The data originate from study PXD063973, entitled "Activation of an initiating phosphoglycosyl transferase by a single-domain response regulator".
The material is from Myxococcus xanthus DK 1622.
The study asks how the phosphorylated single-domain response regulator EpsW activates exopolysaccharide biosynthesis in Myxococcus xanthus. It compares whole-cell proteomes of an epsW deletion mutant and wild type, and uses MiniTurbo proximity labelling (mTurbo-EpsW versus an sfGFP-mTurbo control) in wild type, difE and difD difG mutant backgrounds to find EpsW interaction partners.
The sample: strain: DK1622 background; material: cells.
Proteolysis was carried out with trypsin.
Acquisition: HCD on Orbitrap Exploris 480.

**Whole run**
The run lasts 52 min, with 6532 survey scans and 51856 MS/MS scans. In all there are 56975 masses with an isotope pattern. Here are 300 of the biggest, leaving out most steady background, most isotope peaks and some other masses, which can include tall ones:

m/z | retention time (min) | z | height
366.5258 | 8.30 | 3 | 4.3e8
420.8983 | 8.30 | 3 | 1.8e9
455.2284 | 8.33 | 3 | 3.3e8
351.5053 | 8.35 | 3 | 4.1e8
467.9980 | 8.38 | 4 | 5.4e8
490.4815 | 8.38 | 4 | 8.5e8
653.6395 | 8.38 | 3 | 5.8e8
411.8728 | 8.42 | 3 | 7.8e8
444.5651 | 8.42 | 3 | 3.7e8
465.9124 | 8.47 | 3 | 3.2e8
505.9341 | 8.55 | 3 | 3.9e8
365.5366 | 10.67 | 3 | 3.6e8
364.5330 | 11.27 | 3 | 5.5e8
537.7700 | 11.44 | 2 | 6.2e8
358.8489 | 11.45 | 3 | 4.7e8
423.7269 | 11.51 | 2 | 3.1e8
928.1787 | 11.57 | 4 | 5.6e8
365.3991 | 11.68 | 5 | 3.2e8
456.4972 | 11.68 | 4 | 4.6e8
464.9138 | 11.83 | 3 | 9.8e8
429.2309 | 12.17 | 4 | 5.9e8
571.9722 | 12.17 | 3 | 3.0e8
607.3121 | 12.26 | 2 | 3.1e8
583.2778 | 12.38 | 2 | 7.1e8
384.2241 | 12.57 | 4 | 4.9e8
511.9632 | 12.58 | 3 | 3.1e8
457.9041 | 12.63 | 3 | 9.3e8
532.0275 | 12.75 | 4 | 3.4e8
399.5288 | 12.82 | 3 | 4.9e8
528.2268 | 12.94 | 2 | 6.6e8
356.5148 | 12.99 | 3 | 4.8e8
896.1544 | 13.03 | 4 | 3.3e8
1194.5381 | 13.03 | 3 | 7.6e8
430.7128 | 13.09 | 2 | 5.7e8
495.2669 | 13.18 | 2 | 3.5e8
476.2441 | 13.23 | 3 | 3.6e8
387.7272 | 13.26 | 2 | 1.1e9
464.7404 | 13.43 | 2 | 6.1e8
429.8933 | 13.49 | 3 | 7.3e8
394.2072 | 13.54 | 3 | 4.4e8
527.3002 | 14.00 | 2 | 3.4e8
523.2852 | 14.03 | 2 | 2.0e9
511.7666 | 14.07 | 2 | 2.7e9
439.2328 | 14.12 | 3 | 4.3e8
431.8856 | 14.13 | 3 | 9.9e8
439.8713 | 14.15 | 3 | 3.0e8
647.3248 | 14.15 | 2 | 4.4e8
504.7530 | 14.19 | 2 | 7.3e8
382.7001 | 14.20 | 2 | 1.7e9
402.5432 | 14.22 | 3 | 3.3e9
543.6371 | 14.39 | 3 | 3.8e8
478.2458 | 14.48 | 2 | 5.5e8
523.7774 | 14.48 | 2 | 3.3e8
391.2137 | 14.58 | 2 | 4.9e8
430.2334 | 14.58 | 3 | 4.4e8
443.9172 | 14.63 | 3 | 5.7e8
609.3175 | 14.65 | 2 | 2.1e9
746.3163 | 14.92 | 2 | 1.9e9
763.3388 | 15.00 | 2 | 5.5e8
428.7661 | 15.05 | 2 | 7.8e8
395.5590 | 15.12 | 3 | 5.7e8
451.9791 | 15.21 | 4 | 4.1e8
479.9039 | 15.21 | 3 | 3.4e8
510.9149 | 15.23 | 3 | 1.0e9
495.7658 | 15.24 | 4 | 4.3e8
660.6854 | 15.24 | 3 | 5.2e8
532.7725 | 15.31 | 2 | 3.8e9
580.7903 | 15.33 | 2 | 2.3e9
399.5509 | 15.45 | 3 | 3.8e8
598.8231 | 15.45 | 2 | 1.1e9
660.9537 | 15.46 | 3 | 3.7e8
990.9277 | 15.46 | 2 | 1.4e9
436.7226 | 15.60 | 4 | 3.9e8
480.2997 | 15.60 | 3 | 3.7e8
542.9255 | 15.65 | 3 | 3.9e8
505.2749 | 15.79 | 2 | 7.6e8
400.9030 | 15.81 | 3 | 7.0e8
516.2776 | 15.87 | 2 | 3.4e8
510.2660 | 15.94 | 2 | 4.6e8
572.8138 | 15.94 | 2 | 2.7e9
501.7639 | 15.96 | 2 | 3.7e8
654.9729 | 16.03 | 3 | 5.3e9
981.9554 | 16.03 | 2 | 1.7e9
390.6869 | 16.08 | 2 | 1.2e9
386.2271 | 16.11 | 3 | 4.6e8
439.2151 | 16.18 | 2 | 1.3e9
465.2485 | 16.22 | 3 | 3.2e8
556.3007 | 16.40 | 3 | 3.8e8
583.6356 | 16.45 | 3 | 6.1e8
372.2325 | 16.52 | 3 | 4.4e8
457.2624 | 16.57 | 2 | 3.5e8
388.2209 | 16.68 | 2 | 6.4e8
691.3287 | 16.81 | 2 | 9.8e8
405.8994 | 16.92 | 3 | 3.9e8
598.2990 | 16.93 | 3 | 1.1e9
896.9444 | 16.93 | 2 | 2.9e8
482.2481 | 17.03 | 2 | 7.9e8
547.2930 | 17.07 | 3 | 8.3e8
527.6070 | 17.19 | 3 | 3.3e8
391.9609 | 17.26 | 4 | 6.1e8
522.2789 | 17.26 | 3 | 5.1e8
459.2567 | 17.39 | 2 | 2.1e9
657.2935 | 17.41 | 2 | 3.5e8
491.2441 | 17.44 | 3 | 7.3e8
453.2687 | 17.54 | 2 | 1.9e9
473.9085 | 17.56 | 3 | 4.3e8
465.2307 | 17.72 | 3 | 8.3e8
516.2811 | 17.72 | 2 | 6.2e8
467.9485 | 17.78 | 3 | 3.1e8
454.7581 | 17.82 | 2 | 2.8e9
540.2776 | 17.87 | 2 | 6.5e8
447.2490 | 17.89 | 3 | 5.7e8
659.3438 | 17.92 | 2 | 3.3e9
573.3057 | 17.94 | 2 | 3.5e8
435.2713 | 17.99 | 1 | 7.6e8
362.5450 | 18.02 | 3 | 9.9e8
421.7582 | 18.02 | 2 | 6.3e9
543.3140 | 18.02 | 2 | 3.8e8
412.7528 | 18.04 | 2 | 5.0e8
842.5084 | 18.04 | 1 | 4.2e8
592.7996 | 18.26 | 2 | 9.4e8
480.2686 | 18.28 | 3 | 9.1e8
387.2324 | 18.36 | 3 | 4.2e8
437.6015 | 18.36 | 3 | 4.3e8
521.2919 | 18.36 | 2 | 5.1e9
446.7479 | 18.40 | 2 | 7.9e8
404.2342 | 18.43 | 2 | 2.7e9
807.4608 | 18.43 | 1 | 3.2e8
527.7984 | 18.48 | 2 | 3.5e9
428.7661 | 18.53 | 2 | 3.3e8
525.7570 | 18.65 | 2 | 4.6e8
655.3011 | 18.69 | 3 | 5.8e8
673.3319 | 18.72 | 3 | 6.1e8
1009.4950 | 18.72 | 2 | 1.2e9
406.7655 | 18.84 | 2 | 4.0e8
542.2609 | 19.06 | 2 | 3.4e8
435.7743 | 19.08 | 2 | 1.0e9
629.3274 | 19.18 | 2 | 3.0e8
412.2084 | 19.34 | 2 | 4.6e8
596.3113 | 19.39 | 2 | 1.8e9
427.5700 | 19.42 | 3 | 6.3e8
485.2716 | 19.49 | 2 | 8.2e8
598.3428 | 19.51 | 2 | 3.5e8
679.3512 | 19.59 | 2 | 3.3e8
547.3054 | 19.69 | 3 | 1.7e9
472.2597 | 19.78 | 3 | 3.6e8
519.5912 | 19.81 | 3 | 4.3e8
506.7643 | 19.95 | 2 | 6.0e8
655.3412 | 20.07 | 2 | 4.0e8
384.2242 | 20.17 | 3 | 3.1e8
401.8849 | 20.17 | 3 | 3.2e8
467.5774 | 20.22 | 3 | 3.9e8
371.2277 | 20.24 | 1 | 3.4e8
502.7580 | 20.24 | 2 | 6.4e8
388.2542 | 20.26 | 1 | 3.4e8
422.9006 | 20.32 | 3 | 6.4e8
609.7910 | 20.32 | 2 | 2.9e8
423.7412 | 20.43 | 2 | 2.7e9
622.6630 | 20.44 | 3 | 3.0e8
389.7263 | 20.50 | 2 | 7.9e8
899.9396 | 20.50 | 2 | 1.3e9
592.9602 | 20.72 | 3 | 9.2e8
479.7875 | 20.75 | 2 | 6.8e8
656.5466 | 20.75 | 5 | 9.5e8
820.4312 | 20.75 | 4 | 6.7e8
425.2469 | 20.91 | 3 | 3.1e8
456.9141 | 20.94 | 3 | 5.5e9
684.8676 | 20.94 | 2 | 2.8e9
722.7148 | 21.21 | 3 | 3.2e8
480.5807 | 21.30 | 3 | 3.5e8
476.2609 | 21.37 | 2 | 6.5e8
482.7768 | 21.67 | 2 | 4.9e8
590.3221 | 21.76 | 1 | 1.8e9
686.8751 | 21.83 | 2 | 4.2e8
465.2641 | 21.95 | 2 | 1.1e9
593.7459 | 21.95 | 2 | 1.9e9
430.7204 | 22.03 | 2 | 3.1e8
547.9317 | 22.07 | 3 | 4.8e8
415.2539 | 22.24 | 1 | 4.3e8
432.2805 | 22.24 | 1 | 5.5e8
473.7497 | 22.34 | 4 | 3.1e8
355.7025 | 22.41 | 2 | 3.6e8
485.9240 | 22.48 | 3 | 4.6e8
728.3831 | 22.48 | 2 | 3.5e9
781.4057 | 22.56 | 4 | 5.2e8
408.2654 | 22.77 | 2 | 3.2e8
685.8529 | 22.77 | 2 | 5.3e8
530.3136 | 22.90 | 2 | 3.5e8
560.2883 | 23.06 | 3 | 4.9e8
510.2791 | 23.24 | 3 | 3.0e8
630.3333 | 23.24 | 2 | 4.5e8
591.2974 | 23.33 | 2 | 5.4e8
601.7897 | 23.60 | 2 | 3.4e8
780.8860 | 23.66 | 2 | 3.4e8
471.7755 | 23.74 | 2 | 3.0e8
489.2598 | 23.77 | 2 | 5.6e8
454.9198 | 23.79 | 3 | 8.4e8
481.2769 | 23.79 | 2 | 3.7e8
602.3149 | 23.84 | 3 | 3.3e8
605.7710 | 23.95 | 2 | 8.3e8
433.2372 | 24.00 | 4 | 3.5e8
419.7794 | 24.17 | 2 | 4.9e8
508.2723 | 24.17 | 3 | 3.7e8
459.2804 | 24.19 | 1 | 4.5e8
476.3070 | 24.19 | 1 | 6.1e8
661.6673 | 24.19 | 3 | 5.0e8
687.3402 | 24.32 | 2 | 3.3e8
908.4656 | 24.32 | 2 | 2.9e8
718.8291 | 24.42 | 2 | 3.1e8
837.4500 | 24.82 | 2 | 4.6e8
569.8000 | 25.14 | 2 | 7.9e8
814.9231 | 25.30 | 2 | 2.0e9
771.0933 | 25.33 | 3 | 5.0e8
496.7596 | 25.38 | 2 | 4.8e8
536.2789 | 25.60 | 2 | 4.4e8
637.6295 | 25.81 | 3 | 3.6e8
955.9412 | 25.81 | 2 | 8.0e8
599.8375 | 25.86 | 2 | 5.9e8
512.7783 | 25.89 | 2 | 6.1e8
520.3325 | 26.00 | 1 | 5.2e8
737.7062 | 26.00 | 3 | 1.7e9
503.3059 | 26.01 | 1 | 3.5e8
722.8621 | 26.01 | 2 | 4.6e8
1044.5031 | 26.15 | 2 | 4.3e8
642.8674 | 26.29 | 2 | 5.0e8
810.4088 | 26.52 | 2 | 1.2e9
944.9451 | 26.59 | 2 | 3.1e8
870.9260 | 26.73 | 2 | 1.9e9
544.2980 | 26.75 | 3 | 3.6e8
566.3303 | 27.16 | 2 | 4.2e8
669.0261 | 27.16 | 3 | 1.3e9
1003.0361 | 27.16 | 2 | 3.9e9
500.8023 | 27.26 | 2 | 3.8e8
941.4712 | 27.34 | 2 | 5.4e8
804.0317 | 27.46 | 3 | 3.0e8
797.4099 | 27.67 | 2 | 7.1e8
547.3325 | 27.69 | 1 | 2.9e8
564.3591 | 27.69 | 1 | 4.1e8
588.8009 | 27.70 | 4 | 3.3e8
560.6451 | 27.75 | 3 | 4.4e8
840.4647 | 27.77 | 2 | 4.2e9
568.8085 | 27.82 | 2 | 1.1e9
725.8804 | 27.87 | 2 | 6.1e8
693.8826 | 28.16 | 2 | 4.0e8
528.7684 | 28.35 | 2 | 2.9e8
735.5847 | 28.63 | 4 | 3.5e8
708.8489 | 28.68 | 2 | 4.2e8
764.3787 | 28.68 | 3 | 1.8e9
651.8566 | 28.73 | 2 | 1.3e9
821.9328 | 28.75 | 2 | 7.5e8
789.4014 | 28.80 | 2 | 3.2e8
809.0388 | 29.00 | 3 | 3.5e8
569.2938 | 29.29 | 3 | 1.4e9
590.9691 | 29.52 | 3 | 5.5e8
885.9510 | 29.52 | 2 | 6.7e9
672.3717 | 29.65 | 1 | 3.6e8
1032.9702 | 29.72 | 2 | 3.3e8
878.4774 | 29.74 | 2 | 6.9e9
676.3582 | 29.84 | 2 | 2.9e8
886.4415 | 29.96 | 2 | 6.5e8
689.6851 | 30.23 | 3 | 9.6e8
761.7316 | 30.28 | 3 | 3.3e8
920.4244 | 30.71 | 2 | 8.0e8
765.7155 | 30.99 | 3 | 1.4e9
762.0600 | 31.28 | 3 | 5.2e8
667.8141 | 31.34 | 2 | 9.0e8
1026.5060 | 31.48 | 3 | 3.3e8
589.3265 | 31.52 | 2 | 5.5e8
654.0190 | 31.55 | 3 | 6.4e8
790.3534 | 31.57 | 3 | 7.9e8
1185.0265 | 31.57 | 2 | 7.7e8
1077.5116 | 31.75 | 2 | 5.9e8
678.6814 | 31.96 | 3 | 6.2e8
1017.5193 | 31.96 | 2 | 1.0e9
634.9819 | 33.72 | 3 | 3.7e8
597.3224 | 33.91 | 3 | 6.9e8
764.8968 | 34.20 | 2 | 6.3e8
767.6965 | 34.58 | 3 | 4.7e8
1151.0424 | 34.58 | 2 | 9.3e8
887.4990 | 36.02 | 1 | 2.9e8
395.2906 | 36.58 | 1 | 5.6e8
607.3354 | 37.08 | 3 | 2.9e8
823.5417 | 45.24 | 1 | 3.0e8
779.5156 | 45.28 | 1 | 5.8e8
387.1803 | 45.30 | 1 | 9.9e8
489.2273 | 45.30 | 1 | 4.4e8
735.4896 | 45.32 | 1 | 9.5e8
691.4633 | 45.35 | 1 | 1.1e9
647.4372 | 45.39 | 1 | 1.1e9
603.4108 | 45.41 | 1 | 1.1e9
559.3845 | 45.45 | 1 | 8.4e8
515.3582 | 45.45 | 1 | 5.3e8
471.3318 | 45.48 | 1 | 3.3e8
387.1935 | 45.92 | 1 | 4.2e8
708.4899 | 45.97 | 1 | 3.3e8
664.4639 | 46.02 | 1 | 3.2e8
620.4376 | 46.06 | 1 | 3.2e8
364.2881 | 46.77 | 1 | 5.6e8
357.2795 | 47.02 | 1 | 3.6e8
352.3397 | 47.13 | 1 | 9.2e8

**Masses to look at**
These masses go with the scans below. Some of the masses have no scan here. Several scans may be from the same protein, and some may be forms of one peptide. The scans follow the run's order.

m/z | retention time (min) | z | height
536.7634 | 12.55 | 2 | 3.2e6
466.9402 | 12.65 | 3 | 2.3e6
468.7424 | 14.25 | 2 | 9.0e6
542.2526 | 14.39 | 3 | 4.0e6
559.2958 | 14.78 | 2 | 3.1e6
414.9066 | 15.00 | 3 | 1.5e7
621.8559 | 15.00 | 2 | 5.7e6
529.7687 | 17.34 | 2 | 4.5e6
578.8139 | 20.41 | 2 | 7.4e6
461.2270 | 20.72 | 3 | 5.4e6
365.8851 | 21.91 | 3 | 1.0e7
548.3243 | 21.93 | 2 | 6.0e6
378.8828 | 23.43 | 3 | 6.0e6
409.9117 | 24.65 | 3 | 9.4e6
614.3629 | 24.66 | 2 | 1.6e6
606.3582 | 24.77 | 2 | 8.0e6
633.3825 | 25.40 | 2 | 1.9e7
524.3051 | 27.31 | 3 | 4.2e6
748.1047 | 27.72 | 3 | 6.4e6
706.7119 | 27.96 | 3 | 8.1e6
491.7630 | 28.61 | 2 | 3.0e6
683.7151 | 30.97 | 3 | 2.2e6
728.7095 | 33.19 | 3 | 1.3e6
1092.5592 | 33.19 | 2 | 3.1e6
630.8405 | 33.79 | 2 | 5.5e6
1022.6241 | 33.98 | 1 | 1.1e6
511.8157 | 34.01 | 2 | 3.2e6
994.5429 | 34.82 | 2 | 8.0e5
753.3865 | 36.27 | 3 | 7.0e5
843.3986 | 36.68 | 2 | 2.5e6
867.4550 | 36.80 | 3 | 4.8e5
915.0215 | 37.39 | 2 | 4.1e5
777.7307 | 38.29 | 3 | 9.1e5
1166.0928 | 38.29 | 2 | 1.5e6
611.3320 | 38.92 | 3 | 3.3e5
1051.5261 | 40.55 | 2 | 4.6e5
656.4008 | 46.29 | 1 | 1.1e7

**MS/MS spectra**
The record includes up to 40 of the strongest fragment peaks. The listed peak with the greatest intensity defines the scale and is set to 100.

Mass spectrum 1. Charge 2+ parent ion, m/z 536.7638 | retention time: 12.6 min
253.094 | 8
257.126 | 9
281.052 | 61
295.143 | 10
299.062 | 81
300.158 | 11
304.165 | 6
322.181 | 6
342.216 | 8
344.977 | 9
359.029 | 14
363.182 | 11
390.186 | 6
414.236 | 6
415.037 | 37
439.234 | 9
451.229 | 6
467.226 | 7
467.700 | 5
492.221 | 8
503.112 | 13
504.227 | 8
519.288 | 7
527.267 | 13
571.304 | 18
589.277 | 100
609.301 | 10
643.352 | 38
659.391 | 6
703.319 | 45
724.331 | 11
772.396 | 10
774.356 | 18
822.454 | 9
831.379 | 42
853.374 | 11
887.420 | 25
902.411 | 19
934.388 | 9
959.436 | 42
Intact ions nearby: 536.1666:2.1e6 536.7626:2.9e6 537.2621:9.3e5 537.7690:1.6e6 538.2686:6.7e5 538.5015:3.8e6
ID: LGAGANPEMGR (99%)
Identified fragments: {"int(GAGA)": 257.126, "y5++": 295.143, "y3": 363.182, "b6-NH3": 467.226, "y4": 492.221, "y5": 589.277, "y6": 703.319, "y7": 774.356, "y8": 831.379, "y9": 902.411, "y10": 959.436}

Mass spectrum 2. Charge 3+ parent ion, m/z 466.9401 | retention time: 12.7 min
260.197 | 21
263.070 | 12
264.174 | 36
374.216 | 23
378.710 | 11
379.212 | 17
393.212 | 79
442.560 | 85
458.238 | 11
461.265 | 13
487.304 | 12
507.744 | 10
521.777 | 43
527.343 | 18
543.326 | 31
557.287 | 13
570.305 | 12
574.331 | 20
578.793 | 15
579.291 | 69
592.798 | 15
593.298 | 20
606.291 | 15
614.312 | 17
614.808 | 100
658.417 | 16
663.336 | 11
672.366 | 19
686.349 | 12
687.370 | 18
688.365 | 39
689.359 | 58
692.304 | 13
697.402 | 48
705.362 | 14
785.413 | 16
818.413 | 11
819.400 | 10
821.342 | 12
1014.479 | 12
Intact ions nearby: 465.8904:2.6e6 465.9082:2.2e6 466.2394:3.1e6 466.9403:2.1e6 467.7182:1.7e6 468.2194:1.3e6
ID: RKQAEQGIVELK (60%)
Identified fragments: {"y2": 260.197, "precursor-NH3+++": 461.265, "b10++": 570.305, "y6": 658.417}

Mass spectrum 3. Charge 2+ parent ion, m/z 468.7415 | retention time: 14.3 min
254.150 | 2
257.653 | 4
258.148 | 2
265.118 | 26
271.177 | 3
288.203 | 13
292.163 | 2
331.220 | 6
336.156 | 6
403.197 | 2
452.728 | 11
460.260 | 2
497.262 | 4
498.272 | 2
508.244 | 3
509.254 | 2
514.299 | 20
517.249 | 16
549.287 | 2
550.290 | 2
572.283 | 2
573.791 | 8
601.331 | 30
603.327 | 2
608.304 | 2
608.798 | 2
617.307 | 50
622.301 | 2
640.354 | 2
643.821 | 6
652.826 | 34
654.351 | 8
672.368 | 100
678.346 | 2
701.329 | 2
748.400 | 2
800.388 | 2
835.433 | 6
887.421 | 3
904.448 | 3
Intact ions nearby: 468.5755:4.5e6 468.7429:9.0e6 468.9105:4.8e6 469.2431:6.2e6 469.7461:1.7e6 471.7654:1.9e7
ID: TYASPELR (99%)
Identified fragments: {"y4++": 257.653, "b2": 265.118, "y2-NH3": 271.177, "y2": 288.203, "y5-H2O++": 292.163, "b3": 336.156, "y4": 514.299, "y5": 601.331, "y6-H2O": 654.351, "y6": 672.368, "y7": 835.433}

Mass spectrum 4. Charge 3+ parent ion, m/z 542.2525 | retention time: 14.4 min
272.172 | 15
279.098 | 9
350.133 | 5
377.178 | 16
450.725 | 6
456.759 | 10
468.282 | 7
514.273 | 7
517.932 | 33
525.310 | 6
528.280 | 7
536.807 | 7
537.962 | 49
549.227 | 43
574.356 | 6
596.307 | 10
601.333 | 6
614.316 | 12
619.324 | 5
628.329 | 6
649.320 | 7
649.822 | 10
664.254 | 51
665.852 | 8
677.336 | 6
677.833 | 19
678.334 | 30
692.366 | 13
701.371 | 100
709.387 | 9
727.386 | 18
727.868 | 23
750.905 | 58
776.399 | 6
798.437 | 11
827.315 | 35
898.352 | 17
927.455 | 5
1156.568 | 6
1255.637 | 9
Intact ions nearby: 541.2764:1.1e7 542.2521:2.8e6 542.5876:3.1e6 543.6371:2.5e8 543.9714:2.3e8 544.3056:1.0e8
ID: EKAEVGIAYDGDSDR (90%)
Identified fragments: {"int(AYD)": 350.133, "y3": 377.178, "y5": 549.227, "b6-H2O": 596.307, "b6": 614.316, "y6": 664.254, "b7-H2O": 709.387, "b8": 798.437, "y7": 827.315, "y8": 898.352}

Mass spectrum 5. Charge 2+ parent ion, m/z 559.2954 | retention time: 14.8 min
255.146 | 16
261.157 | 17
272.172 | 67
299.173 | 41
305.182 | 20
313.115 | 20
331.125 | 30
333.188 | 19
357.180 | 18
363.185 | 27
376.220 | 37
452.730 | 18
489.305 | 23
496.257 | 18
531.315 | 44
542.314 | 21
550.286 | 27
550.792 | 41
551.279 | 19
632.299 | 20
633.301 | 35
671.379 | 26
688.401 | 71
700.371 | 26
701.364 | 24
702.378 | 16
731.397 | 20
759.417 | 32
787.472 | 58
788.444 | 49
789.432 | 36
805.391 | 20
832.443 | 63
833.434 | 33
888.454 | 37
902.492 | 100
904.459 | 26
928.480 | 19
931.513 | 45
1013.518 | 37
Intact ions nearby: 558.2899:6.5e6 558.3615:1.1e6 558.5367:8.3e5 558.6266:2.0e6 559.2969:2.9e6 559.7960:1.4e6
ID: NTDVQALAASK (99%)
Identified fragments: {"int(VQA)": 299.173, "y3": 305.182, "b3-H2O": 313.115, "b3": 331.125, "y4": 376.220, "y5": 489.305, "precursor-H2O++": 550.286, "precursor-NH3++": 550.792, "y7-NH3": 671.379, "y7": 688.401, "y8": 787.472, "y9": 902.492}

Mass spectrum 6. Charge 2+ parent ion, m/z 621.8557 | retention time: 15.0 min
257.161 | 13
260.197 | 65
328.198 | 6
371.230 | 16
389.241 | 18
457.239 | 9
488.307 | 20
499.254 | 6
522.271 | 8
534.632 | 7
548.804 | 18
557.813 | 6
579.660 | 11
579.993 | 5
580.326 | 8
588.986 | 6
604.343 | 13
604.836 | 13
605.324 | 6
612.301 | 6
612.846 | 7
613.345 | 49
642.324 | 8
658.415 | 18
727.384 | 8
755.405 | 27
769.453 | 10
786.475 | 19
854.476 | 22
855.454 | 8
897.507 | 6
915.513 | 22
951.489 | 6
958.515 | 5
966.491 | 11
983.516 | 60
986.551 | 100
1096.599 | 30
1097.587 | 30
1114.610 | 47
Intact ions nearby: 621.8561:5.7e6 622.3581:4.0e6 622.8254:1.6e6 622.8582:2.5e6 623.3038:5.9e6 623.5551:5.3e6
ID: KQAEQGIVELK (99%)
Identified fragments: {"b2": 257.161, "y2": 260.197, "b3": 328.198, "y3-H2O": 371.230, "y3": 389.241, "b4": 457.239, "y4": 488.307, "b10++": 548.804, "y10++": 557.813, "precursor-H2O++": 612.846, "precursor-NH3++": 613.345, "b6": 642.324, "y6": 658.415, "b7": 755.405, "y7-NH3": 769.453, "y7": 786.475, "b8": 854.476, "y8-H2O": 897.507, "y8": 915.513, "b9-NH3": 966.491, "b9": 983.516, "y9": 986.551, "b10": 1096.599, "y10-NH3": 1097.587, "y10": 1114.610}

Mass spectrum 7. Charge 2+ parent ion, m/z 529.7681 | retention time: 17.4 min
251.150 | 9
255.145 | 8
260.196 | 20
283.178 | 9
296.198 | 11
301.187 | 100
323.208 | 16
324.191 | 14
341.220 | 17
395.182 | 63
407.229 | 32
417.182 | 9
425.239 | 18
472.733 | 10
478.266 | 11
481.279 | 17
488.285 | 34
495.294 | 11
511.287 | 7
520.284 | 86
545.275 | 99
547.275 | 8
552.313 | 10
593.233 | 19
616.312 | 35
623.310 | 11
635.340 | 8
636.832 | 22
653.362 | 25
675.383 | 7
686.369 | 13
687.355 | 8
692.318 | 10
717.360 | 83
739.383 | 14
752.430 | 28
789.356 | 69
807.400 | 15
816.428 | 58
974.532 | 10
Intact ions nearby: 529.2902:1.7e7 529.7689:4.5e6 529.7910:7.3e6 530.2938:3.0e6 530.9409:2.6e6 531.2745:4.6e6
ID: LGVPVEEC[Carbamidomethyl]R (45%)
Identified fragments: {"y6++": 395.182, "y4": 593.233, "y6": 789.356}
Likely co-fragmented peptide: QLVTAPM[Oxidation]PGK [z=2] - y3 301.187, b3 341.220, y5 545.275, y6 616.312, y7 717.360, y8 816.428

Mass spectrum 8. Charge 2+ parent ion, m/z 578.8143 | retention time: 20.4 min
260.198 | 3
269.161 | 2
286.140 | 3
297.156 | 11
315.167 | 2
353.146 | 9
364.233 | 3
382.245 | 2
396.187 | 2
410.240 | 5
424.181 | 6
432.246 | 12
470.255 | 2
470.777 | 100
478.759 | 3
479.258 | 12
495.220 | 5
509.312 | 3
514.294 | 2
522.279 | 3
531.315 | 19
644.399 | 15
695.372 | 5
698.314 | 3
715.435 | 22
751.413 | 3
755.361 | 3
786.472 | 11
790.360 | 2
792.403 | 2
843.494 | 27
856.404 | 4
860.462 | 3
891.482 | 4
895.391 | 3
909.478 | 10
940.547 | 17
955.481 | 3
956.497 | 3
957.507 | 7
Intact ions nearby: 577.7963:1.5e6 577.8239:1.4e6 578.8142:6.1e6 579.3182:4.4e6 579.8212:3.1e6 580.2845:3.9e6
ID: ESPGAAIVGEVK (99%)
Identified fragments: {"a3": 286.140, "int(PGAA)": 297.156, "b4-H2O": 353.146, "int(PGAAI)": 410.240, "b5-H2O": 424.181, "y4": 432.246, "y10++": 470.777, "b6-H2O": 495.220, "int(PGAAIV)": 509.312, "y11++": 514.294, "y5": 531.315, "y6": 644.399, "y7": 715.435, "y8": 786.472, "y9": 843.494, "y10": 940.547}

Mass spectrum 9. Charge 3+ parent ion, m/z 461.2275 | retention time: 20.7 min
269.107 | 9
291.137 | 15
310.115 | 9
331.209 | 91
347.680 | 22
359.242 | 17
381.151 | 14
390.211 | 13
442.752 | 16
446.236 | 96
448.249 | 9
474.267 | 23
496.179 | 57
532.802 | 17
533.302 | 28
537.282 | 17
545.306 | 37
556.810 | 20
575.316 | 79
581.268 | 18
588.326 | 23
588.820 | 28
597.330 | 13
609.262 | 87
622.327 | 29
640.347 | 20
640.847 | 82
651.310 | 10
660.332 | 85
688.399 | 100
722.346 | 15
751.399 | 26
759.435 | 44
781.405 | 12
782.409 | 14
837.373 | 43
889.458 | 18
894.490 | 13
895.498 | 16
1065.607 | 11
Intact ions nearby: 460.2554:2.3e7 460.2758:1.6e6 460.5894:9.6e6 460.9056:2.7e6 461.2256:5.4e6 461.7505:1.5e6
ID: DAGHDIIDVDGVR (99%)
Identified fragments: {"int(GHD)": 310.115, "y3": 331.209, "b4": 381.151, "y4": 446.236, "b5": 496.179, "y5": 545.306, "a6": 581.268, "b6": 609.262, "y6": 660.332, "b7": 722.346, "b8": 837.373}
Likely co-fragmented peptide: YAITDAIR [z=2] - y3 359.242, y4 474.267, y5 575.316, y6 688.399, y7 759.435

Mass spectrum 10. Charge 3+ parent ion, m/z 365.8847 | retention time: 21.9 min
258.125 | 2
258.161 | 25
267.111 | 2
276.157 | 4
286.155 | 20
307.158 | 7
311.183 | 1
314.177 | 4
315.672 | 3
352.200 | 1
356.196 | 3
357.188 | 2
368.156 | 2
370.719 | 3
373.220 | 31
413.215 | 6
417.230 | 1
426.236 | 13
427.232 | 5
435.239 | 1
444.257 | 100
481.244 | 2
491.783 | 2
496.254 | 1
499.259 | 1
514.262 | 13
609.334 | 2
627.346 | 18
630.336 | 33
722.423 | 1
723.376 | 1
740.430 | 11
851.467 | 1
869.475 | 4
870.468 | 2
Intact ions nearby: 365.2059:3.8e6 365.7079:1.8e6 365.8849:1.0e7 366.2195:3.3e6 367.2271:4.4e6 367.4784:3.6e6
ID: LLEILTHEK (99%)
Identified fragments: {"y2": 276.157, "y5++": 314.177, "int(LTH)": 352.200, "int(THE)": 368.156, "y6++": 370.719, "y3": 413.215, "y7-H2O++": 426.236, "y7++": 435.239, "int(LTHE)": 481.244, "y8++": 491.783, "y4-H2O": 496.254, "y4": 514.262, "y5-H2O": 609.334, "y5": 627.346, "y6-H2O": 722.423, "y6": 740.430, "y7-H2O": 851.467, "y7": 869.475}

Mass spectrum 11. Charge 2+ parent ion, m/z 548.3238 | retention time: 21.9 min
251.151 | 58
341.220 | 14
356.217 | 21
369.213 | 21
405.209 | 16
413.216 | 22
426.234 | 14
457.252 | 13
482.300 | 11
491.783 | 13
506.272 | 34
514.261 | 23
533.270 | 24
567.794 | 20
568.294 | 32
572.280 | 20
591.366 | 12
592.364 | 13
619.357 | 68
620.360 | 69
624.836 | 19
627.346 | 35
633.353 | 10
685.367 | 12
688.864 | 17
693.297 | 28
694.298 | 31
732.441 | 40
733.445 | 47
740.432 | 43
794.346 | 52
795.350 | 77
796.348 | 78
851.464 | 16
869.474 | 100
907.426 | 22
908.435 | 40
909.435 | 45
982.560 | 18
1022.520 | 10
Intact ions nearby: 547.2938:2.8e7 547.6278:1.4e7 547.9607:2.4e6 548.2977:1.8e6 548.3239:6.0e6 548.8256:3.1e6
The same neutral mass as scan 10, at another charge and at about the same time. The peaks in common include scan 10's y3, y4, y5, y6, y7 and y8++.
ID: LLEILTHEK (99%)
Identified fragments: {"b3": 356.217, "y3": 413.216, "y7-H2O++": 426.234, "y8++": 491.783, "y4": 514.261, "y5": 627.346, "y6": 740.432, "y7-H2O": 851.464, "y7": 869.474, "y8": 982.560}

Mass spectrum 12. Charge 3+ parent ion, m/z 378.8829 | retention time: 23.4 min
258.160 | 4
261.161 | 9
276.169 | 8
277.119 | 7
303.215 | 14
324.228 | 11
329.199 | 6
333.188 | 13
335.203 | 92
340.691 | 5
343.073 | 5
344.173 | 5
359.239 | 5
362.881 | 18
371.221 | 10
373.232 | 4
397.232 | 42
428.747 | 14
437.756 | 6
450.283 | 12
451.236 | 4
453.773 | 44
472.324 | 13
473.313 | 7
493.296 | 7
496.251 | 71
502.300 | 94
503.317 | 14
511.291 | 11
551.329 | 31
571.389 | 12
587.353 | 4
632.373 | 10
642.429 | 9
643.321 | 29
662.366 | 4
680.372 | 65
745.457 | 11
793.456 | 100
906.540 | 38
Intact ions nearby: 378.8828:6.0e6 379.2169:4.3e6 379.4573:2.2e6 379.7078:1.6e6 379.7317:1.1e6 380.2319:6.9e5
ID: MPLLETFKR (99%)
Identified fragments: {"y4++": 276.169, "y2": 303.215, "int(PLL)": 324.228, "y8+++": 335.203, "y5++": 340.691, "y6++": 397.232, "y3": 450.283, "y7++": 453.773, "y8-H2O++": 493.296, "y8++": 502.300, "y4": 551.329, "y5-H2O": 662.366, "y5": 680.372, "y6": 793.456, "y7": 906.540}

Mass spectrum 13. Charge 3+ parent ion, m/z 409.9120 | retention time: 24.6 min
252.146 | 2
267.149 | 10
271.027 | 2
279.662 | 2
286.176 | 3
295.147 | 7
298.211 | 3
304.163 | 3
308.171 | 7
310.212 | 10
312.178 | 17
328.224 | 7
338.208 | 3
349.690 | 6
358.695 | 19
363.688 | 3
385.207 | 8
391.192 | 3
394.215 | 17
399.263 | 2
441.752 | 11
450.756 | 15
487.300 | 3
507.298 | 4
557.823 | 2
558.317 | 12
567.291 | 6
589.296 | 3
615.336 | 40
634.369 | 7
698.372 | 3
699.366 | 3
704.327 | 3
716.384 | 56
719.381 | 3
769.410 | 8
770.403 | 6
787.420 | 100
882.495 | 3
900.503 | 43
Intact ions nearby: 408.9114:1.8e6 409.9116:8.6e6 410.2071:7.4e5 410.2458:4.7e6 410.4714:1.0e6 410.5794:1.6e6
ID: ITIIATGFVHR (99%)
Identified fragments: {"y4++": 279.662, "int(IAT)": 286.176, "y2-NH3": 295.147, "int(IIA)": 298.211, "y5++": 308.171, "b3-H2O": 310.212, "y2": 312.178, "b3": 328.224, "y6-H2O++": 349.690, "y6++": 358.695, "y7-H2O++": 385.207, "y7++": 394.215, "int(TIIA)": 399.263, "y8-H2O++": 441.752, "y8++": 450.756, "y9++": 507.298, "y10++": 557.823, "y4": 558.317, "y5": 615.336, "y6-H2O": 698.372, "y6-NH3": 699.366, "y6": 716.384, "y7-H2O": 769.410, "y7-NH3": 770.403, "y7": 787.420, "y8-H2O": 882.495, "y8": 900.503}

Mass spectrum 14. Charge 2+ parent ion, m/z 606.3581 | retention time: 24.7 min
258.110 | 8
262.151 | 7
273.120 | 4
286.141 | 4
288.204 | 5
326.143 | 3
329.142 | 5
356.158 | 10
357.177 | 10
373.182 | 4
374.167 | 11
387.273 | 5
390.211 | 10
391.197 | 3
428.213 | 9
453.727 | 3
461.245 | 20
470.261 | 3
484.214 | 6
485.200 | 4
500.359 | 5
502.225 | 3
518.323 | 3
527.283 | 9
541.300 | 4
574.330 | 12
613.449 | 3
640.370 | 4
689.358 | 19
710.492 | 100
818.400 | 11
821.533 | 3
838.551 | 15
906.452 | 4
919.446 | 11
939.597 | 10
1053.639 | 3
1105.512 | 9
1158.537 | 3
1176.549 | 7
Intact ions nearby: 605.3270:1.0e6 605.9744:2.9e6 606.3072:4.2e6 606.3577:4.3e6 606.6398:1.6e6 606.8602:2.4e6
ID: ASNTQPILVLR (99%)
Identified fragments: {"b3": 273.120, "y2": 288.204, "b4-H2O": 356.158, "b4": 374.167, "y3": 387.273, "b5-H2O": 484.214, "b5-NH3": 485.200, "y4": 500.359, "b5": 502.225, "y9-H2O++": 518.323, "y6": 710.492, "y7-NH3": 821.533, "y7": 838.551, "y8": 939.597, "y9": 1053.639}
Likely co-fragmented peptide: AVADAVIAGETEDLAQSR [z=3] - y2 262.151, b4 357.177, y3 390.211, b5 428.213, y4 461.245, b6 527.283, y5 574.330, b7 640.370, y6 689.358, y7 818.400, y8 919.446, y10 1105.512, y11 1176.549

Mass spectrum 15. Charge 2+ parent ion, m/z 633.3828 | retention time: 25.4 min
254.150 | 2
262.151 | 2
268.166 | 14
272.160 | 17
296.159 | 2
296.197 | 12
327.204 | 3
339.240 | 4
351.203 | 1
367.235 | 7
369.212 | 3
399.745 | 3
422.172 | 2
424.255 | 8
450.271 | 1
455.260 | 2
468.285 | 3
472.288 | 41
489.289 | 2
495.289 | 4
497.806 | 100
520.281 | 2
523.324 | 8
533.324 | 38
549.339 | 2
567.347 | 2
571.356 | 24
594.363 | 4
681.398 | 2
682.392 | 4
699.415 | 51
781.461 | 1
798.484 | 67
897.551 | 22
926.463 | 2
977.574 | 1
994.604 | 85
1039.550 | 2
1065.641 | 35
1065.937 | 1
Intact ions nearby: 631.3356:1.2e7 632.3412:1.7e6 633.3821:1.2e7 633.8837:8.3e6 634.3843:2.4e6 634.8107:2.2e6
ID: TVAPVVQVPLSR (99%)
Identified fragments: {"b3-H2O": 254.150, "y2": 262.151, "int(VAP)": 268.166, "b3": 272.160, "int(PVV)": 296.197, "int(VVQ)": 327.204, "b4-H2O": 351.203, "int(VAPV)": 367.235, "b4": 369.212, "y7++": 399.745, "int(PVVQ)": 424.255, "b5-H2O": 450.271, "y4-NH3": 455.260, "b5": 468.285, "y4": 472.288, "y9-NH3++": 489.289, "y9++": 497.806, "int(PVVQV)": 523.324, "y10++": 533.324, "b6-H2O": 549.339, "b6": 567.347, "y5": 571.356, "y6-H2O": 681.398, "y6-NH3": 682.392, "y6": 699.415, "y7-NH3": 781.461, "y7": 798.484, "y8": 897.551, "y9-NH3": 977.574, "y9": 994.604, "y10": 1065.641}

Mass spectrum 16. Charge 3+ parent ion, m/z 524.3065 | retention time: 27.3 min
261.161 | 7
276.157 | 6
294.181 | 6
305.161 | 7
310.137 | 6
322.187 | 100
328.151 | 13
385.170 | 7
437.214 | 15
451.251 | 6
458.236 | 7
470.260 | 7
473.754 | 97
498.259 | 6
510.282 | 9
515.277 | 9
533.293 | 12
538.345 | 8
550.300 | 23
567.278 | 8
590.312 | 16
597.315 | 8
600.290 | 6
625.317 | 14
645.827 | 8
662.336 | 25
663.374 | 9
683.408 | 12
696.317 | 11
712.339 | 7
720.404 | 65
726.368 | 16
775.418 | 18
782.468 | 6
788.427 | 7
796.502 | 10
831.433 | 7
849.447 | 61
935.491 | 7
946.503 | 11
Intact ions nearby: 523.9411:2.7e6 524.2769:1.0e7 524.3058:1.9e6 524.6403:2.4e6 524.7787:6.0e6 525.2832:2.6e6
ID: LKEIQALIEGTVEK (90%)
Identified fragments: {"y2": 276.157, "y5-H2O": 515.277, "y5": 533.293, "y6": 662.336, "b6": 683.408, "y13-H2O++": 720.404, "y7": 775.418, "b7": 796.502}
Likely co-fragmented peptide: TPEGLLDFR [z=2] - y2 322.187, b3 328.151, b4 385.170, y3 437.214, b5 498.259, y4 550.300, b7 726.368, y7 849.447, y8 946.503

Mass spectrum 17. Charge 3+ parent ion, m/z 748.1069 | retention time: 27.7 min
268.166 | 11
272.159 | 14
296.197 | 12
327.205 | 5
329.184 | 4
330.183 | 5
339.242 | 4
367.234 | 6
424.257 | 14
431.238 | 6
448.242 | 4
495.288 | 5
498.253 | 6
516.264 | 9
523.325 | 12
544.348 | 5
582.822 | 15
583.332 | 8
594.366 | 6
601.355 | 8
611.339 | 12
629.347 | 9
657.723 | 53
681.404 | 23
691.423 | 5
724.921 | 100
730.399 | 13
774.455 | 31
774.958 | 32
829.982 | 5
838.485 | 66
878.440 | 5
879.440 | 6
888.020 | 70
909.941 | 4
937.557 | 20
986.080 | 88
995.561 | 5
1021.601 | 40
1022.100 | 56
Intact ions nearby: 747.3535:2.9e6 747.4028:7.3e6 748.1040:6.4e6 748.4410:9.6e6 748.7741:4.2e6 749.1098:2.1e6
Against scan 15, the neutral mass is about 976.55 Da heavier. Shared peaks include that scan's b3. Shifted by that mass, divided by the ion's charge: scan 15's y7++ to 888.020 (y17++ here), y9++ to 986.080 (y19++ here), y10++ to 1021.601 (y20++ here).
ID: TVAPVVQVPLSRPAPSVLANAR (90%)
Identified fragments: {"int(VAP)": 268.166, "b3": 272.159, "int(PVV)": 296.197, "int(VVQ)": 327.205, "int(VAPV)": 367.234, "int(PVVQ)": 424.257, "y4": 431.238, "int(PVVQV)": 523.325, "y12-NH3++": 611.339, "y19+++": 657.723, "y20+++": 681.404, "y14++": 724.921, "y15++": 774.455, "y15++ 13C": 774.958, "y16-NH3++": 829.982, "y16++": 838.485, "y17++": 888.020, "y18++": 937.557, "y19++": 986.080, "y10": 995.561, "y20++": 1021.601, "y20++ 13C": 1022.100}

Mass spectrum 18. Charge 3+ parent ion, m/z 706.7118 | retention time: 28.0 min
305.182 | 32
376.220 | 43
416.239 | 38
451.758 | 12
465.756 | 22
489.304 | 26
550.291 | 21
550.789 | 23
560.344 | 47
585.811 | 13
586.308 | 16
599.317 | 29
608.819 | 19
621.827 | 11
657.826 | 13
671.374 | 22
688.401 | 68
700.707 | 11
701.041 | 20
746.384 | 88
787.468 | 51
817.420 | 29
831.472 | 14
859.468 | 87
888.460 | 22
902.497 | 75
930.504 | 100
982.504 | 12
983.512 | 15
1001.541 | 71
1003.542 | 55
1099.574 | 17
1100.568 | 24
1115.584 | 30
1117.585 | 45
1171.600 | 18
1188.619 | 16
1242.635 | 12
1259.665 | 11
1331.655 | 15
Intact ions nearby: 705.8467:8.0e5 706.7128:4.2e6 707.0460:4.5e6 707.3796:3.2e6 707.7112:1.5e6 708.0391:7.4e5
Against scan 5, this peptide measures about 1000.54 Da heavier. Shared peaks include scan 5's y3, y4, y5, y7, y8 and y9. Moved by the same mass: scan 5's b3 to 1331.655 (b12 here).
ID: LDRVDFIAANTDVQALAASK (99%)
Identified fragments: {"y3": 305.182, "y4": 376.220, "b8++": 465.756, "y5": 489.304, "y11-H2O++": 550.291, "y11-NH3++": 550.789, "y6": 560.344, "y12-H2O++": 585.811, "y12-H2O++ 13C": 586.308, "b5": 599.317, "b11++": 608.819, "b12-NH3++": 657.826, "y7-NH3": 671.374, "y7": 688.401, "precursor-H2O+++": 700.707, "precursor-NH3+++": 701.041, "b6": 746.384, "y8": 787.468, "a7": 831.472, "b7": 859.468, "y9": 902.497, "b8": 930.504, "b9": 1001.541, "y10": 1003.542, "y11-H2O": 1099.574, "y11-NH3": 1100.568, "b10": 1115.584, "y11": 1117.585, "y12-NH3": 1171.600, "y12": 1188.619, "y13-NH3": 1242.635, "y13": 1259.665, "b12": 1331.655}

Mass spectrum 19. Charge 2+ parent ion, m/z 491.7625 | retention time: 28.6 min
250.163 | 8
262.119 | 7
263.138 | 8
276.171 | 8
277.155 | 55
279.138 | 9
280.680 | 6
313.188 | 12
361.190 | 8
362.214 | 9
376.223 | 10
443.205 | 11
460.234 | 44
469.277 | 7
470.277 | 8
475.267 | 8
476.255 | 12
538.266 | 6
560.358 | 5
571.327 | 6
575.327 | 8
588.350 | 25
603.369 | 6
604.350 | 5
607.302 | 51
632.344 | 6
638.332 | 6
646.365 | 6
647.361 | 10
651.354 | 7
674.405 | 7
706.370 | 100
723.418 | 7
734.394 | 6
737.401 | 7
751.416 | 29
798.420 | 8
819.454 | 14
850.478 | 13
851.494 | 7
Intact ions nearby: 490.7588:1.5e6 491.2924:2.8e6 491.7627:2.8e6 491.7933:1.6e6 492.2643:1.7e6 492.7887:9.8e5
ID: YLVFPGMR (99%)
Identified fragments: {"b2": 277.155, "b3": 376.223, "y4-NH3": 443.205, "y4": 460.234, "y5": 607.302, "y6": 706.370, "y7": 819.454}

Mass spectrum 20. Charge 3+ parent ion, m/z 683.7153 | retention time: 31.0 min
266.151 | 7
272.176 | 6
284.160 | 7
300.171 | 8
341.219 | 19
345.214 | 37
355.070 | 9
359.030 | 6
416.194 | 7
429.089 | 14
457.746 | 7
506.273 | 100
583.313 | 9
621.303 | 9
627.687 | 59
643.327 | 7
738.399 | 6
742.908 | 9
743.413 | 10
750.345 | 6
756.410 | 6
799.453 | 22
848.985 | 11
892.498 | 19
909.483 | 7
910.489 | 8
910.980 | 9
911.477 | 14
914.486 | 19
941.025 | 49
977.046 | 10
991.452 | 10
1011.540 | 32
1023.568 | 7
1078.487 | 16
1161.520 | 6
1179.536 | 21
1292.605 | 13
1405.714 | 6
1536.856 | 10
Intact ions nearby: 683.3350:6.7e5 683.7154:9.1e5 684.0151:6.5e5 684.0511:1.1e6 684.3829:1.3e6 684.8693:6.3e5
ID: PAPSVLANAREEVASLVPTK (90%)
Identified fragments: {"b3": 266.151, "int(PSV)": 284.160, "y3": 345.214, "y18+++": 627.687, "y14++": 742.908, "y14++ 13C": 743.413, "y15++": 799.453, "y16++": 848.985, "y17++": 892.498, "y18++": 941.025}

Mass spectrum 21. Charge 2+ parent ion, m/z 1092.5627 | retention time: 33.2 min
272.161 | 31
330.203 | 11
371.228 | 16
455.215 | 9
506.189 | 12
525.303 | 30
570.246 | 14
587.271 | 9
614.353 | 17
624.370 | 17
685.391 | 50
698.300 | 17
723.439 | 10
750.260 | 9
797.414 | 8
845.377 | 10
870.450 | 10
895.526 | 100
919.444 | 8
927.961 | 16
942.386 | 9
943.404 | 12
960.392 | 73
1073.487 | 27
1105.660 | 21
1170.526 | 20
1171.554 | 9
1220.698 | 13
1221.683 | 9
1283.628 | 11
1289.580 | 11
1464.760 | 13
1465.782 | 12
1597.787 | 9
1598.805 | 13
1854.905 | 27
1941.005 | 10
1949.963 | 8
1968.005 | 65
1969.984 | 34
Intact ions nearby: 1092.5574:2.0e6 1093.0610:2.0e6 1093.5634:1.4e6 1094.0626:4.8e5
ID: TAVVKDAPLPLDEDQFDIPT (90%)
Identified fragments: {"b3": 272.161, "y3": 330.203, "b4": 371.228, "int(PLDE)": 455.215, "int(DQFD)": 506.189, "int(PLDED)": 570.246, "b6": 614.353, "b7": 685.391, "int(PLDEDQ)": 698.300, "b16++": 870.450, "b9": 895.526, "b17-NH3++": 919.444, "b17++": 927.961, "b11": 1105.660, "b12": 1220.698, "y11": 1289.580, "b14": 1464.760, "b17": 1854.905, "b18": 1968.005}

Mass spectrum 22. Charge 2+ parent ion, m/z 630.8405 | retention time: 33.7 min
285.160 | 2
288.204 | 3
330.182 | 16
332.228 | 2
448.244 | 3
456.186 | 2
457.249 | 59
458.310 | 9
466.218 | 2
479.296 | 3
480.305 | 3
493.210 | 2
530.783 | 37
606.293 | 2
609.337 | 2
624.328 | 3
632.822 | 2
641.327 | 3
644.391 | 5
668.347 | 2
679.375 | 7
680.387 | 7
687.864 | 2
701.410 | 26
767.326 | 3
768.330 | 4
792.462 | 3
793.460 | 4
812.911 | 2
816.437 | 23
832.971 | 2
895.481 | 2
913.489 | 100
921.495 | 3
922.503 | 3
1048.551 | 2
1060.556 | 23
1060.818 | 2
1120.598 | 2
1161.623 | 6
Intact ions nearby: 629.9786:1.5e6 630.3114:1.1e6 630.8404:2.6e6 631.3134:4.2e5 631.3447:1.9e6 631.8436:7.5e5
ID: VTFPDGWGLIR (99%)
Identified fragments: {"y2": 288.204, "b3-H2O": 330.182, "y8-H2O++": 448.244, "int(PDGW)": 456.186, "y8++": 457.249, "y4": 458.310, "y9++": 530.783, "y5": 644.391, "y6": 701.410, "y7": 816.437, "y8-H2O": 895.481, "y8": 913.489, "y9": 1060.556}

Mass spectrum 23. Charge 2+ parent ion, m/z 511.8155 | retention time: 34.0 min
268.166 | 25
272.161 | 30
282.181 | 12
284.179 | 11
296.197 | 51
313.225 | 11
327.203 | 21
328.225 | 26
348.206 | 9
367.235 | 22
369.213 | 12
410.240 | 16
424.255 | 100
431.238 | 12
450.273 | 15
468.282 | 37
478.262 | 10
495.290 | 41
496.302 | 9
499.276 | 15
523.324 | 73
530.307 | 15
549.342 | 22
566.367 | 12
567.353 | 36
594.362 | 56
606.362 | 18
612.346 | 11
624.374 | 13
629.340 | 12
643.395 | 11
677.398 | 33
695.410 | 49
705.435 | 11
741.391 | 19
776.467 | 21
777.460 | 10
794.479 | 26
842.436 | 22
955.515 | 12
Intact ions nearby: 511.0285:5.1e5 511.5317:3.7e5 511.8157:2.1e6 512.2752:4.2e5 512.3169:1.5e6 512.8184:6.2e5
Against scan 15, the neutral mass is about 243.13 Da lighter. Shared peaks include scan 15's b3, b4, b5 and b6. Shifted by that mass: that scan's y5 to 328.225 (y3 here).
ID: TVAPVVQVPL (99%)
Identified fragments: {"int(VAP)": 268.166, "b3": 272.161, "int(PVV)": 296.197, "int(VVQ)": 327.203, "y3": 328.225, "int(VAPV)": 367.235, "b4": 369.213, "int(PVVQ)": 424.255, "b5-H2O": 450.273, "b5": 468.282, "int(PVVQV)": 523.324, "b6-H2O": 549.342, "b6": 567.353, "b7-H2O": 677.398, "b7": 695.410, "b8-H2O": 776.467, "b8-NH3": 777.460, "b8": 794.479}

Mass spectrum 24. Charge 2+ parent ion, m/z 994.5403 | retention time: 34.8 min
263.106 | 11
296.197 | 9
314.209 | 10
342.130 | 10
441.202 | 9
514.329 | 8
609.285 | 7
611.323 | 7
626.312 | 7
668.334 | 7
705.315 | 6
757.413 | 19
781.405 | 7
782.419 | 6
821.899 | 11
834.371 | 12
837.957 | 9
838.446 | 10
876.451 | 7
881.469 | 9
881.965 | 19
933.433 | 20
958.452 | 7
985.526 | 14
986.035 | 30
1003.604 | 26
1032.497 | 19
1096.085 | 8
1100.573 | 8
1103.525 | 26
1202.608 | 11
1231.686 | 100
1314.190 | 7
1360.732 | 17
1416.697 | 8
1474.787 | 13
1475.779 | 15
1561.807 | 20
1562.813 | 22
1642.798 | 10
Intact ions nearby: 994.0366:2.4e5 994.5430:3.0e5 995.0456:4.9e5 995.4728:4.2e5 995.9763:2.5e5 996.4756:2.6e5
ID: LLSLSNEPMPLLETFKR (90%)
Identified fragments: {"b3-H2O": 296.197, "b3": 314.209, "b5": 514.329, "b7": 757.413, "y13++": 781.405, "y14++": 837.957, "y15++": 881.469, "y15++ 13C": 881.965, "precursor-H2O++": 985.526, "precursor-NH3++": 986.035, "y8": 1003.604, "y10": 1231.686, "y11": 1360.732, "y12": 1474.787, "y12 13C": 1475.779, "y13": 1561.807, "y13 13C": 1562.813}

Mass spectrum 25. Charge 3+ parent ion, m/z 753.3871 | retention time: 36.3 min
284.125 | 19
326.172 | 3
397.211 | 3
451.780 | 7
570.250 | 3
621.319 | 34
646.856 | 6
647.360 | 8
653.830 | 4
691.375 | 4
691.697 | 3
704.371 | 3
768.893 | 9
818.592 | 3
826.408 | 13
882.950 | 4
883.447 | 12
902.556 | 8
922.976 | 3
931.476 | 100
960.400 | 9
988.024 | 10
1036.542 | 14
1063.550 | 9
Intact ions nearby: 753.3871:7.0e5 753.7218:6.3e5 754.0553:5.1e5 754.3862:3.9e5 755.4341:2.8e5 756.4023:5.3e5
ID: DAPLPLDEDQFDIPTFLRR (99%)
Identified fragments: {"b3": 284.125, "int(PLD)": 326.172, "b4": 397.211, "y7++": 451.780, "y10++": 646.856, "y10++ 13C": 647.360, "y11++": 704.371, "y12++": 768.893, "y13++": 826.408, "y14++": 882.950, "y7": 902.556, "y15++": 931.476, "y16++": 988.024, "y17++": 1036.542, "y18-NH3++": 1063.550}

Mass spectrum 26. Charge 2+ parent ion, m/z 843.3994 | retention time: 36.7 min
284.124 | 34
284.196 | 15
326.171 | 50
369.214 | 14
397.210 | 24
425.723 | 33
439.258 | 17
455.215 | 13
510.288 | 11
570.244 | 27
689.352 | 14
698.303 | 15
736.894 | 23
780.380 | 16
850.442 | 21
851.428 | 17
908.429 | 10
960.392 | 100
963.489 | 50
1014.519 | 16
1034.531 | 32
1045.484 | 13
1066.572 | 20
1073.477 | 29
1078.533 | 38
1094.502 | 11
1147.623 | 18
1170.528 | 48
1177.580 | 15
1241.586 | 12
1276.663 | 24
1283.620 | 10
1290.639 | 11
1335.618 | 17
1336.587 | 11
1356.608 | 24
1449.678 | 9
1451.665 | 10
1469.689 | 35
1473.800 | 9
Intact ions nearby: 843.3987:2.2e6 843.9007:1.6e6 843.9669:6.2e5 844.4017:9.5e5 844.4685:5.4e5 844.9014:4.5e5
ID: DAPLPLDEDQFDIPT (99%)
Identified fragments: {"b3": 284.124, "a4": 369.214, "b4": 397.210, "b8": 851.428, "b10": 1094.502, "b11": 1241.586, "b12": 1356.608, "b13-H2O": 1451.665, "b13": 1469.689}

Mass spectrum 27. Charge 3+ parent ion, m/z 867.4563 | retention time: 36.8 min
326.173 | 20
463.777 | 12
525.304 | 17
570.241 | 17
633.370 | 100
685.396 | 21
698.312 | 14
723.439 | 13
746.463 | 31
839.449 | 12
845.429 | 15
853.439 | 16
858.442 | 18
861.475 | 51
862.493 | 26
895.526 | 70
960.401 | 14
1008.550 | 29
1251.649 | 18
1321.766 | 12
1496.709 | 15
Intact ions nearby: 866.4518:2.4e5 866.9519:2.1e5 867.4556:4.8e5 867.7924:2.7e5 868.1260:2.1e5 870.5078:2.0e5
ID: TAVVKDAPLPLDEDQFDIPTFLR (90%)
Identified fragments: {"int(PLD)": 326.173, "int(PLDED)": 570.241, "y5": 633.370, "b7": 685.396, "y6": 746.463, "y14++": 853.439, "y7": 861.475, "b9": 895.526, "y8": 1008.550, "y10": 1251.649}

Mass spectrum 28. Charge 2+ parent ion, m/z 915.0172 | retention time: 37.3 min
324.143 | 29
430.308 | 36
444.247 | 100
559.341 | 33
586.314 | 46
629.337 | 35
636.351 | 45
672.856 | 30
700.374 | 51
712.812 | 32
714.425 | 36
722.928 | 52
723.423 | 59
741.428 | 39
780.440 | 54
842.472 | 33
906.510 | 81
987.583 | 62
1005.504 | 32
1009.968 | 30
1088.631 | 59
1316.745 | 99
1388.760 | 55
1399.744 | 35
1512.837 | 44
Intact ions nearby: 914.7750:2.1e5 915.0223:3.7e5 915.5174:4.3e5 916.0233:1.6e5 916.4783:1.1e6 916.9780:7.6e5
ID: GLVDKDLTTEVVELLGK (99%)
Identified fragments: {"y4": 430.308, "b11++": 586.314, "b13++": 700.374, "y13++": 722.928, "y13++ 13C": 723.423, "b7": 741.428, "y14++": 780.440, "b8": 842.472, "precursor-NH3++": 906.510, "y9": 987.583, "y10": 1088.631, "y12": 1316.745, "b13": 1399.744, "b14": 1512.837}

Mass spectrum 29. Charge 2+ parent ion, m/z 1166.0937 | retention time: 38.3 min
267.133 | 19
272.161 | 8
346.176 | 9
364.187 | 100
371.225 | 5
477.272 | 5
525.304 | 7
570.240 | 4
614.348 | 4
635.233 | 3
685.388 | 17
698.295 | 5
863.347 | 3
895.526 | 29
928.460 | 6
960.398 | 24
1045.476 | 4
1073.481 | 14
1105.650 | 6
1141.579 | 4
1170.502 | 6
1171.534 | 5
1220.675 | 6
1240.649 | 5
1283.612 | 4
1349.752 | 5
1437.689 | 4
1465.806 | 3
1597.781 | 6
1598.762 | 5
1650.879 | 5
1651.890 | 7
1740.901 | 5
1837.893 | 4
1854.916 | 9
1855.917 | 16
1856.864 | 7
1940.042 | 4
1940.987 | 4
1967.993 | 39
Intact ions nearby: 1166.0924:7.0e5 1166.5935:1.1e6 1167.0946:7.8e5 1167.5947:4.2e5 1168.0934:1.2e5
Compared with scan 21, the neutral mass is about 147.06 Da heavier. Recurring here: scan 21's b4, b6, b7, b9, b11, b12, b17 and b18. Shifted by that mass: that scan's y3 to 477.272 (y4 here).
ID: TAVVKDAPLPLDEDQFDIPTF (99%)
Identified fragments: {"y2": 267.133, "b3": 272.161, "y3-H2O": 346.176, "y3": 364.187, "b4": 371.225, "y4": 477.272, "int(PLDED)": 570.240, "b6": 614.348, "b7": 685.388, "int(PLDEDQ)": 698.295, "b9": 895.526, "b11": 1105.650, "b12": 1220.675, "b17-NH3": 1837.893, "b17": 1854.916, "b17 13C": 1855.917, "b18": 1967.993}

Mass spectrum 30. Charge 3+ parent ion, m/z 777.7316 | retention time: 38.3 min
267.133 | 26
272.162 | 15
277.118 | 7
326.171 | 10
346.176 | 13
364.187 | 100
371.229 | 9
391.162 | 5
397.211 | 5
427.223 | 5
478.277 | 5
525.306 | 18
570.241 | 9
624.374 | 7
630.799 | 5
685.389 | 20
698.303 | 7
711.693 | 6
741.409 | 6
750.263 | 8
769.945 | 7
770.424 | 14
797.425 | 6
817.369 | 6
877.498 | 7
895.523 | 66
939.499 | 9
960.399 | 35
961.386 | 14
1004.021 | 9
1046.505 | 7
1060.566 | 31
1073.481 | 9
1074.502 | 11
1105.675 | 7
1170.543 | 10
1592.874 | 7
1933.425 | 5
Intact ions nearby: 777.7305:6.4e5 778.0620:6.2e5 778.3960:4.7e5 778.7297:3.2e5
The same neutral mass as scan 29, at another charge and at about the same time. The peaks in common include that scan's b3, b4, b7, b9, y2 and y3.
ID: TAVVKDAPLPLDEDQFDIPTF (90%)
Identified fragments: {"y2": 267.133, "b3": 272.162, "int(PLD)": 326.171, "y3-H2O": 346.176, "y3": 364.187, "b4": 371.229, "int(DQF)": 391.162, "int(DAPL)": 397.211, "int(PLDED)": 570.241, "b7": 685.389, "int(PLDEDQ)": 698.303, "b9": 895.523}

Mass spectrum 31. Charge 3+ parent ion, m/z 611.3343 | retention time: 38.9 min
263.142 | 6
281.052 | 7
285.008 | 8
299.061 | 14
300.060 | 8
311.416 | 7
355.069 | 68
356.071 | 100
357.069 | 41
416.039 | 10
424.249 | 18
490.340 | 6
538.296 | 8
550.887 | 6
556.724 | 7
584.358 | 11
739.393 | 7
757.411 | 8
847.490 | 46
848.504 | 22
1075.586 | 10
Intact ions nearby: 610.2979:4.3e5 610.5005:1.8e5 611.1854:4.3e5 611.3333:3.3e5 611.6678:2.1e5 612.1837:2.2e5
ID: LLSLSNEPMPLLETFK (60%)
Identified fragments: {"y7++": 424.249, "y9++": 538.296, "b7-H2O": 739.393, "b7": 757.411, "y7": 847.490, "y9": 1075.586}

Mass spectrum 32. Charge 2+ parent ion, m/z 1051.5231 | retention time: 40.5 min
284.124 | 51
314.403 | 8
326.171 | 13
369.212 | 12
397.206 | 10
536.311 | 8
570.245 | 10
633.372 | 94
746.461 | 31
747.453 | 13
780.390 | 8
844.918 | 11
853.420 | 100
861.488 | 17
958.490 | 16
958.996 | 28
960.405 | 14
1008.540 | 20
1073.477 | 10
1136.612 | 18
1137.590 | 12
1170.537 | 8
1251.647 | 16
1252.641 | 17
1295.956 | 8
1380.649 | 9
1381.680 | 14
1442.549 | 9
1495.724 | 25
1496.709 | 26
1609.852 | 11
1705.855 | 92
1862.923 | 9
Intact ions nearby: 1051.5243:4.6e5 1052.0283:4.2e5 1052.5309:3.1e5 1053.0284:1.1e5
Relative to scan 25, the neutral mass is about 156.11 Da lighter. Recurring here: scan 25's b3 and b4. Moved by the same mass, divided by the ion's charge: scan 25's y7 to 746.461 (y6 here), y15++ to 853.420 (y14++ here), y17++ to 958.490 (y16++ here).
ID: DAPLPLDEDQFDIPTFLR (99%)
Identified fragments: {"b3": 284.124, "int(PLD)": 326.171, "a4": 369.212, "b4": 397.206, "y4": 536.311, "int(PLDED)": 570.245, "y5": 633.372, "y6": 746.461, "y14-NH3++": 844.918, "y14++": 853.420, "y7": 861.488, "y16++": 958.490, "y16++ 13C": 958.996, "y8": 1008.540, "y9": 1136.612, "y10": 1251.647, "y10 13C": 1252.641, "y12": 1495.724, "y14": 1705.855}

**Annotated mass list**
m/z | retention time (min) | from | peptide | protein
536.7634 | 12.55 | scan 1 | LGAGANPEMGR | ftsZ
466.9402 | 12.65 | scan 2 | RKQAEQGIVELK (uncertain) | ftsZ, if the peptide is right
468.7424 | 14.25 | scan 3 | TYASPELR | algC
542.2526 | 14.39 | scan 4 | EKAEVGIAYDGDSDR | algC
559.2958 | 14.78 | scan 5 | NTDVQALAASK | ftsZ
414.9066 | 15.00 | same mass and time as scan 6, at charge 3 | KQAEQGIVELK | ftsZ
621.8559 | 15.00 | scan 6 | KQAEQGIVELK | ftsZ
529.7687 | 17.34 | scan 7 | LGVPVEEC[Carbamidomethyl]R (only a guess) | phosphoglycolate phosphatase (Q1D7V8), if the peptide is right
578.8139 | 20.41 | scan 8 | ESPGAAIVGEVK | algC
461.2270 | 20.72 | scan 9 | DAGHDIIDVDGVR | algC
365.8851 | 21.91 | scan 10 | LLEILTHEK | algC
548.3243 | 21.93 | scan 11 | LLEILTHEK | algC
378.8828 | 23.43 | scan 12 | MPLLETFKR | ftsZ
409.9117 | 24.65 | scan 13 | ITIIATGFVHR | ftsZ
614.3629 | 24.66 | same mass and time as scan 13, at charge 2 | ITIIATGFVHR | ftsZ
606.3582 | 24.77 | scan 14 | ASNTQPILVLR | algC
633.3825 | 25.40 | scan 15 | TVAPVVQVPLSR | ftsZ
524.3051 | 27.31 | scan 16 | LKEIQALIEGTVEK | algC
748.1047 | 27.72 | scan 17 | TVAPVVQVPLSRPAPSVLANAR | ftsZ
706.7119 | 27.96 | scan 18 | LDRVDFIAANTDVQALAASK | ftsZ
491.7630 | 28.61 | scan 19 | YLVFPGMR | phosphoglycolate phosphatase (Q1D7V8)
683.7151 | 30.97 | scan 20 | PAPSVLANAREEVASLVPTK | ftsZ
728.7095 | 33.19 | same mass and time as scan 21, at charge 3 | TAVVKDAPLPLDEDQFDIPT | ftsZ
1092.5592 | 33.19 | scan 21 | TAVVKDAPLPLDEDQFDIPT | ftsZ
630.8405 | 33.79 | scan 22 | VTFPDGWGLIR | algC
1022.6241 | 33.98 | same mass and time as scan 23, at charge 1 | TVAPVVQVPL | ftsZ
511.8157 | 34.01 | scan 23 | TVAPVVQVPL | ftsZ
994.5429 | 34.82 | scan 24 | LLSLSNEPMPLLETFKR | ftsZ
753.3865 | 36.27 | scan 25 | DAPLPLDEDQFDIPTFLRR | ftsZ
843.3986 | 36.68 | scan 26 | DAPLPLDEDQFDIPT | ftsZ
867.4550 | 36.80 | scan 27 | TAVVKDAPLPLDEDQFDIPTFLR | ftsZ
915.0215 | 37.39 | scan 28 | GLVDKDLTTEVVELLGK | algC
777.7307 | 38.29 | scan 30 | TAVVKDAPLPLDEDQFDIPTF | ftsZ
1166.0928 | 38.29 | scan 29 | TAVVKDAPLPLDEDQFDIPTF | ftsZ
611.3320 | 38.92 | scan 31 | LLSLSNEPMPLLETFK (uncertain) | ftsZ, if the peptide is right
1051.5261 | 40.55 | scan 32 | DAPLPLDEDQFDIPTFLR | ftsZ
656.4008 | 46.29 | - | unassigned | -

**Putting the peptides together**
- Scans 1, 5, 6, 12, 13, 15, 17, 18, 20, 21, 23, 24, 25, 26, 27, 29, 30 and 32: 17 peptides of Cell division protein FtsZ (ftsZ, Q1D0T7). These scans cover residues 34-53, 68-78, 144-154, 168-184, 308-318, 325-356 and 375-398 of its 405 residues. Scans 2 and 31 may belong here too.
- Scans 3, 4, 8, 9, 10, 11, 14, 16, 22 and 28: 9 peptides of Phosphomannomutase/phosphoglucomutase (algC, Q1CYA1). These scans cover residues 13-29, 228-242, 269-280, 344-352, 365-372, 393-427 and 436-449 of its 456 residues.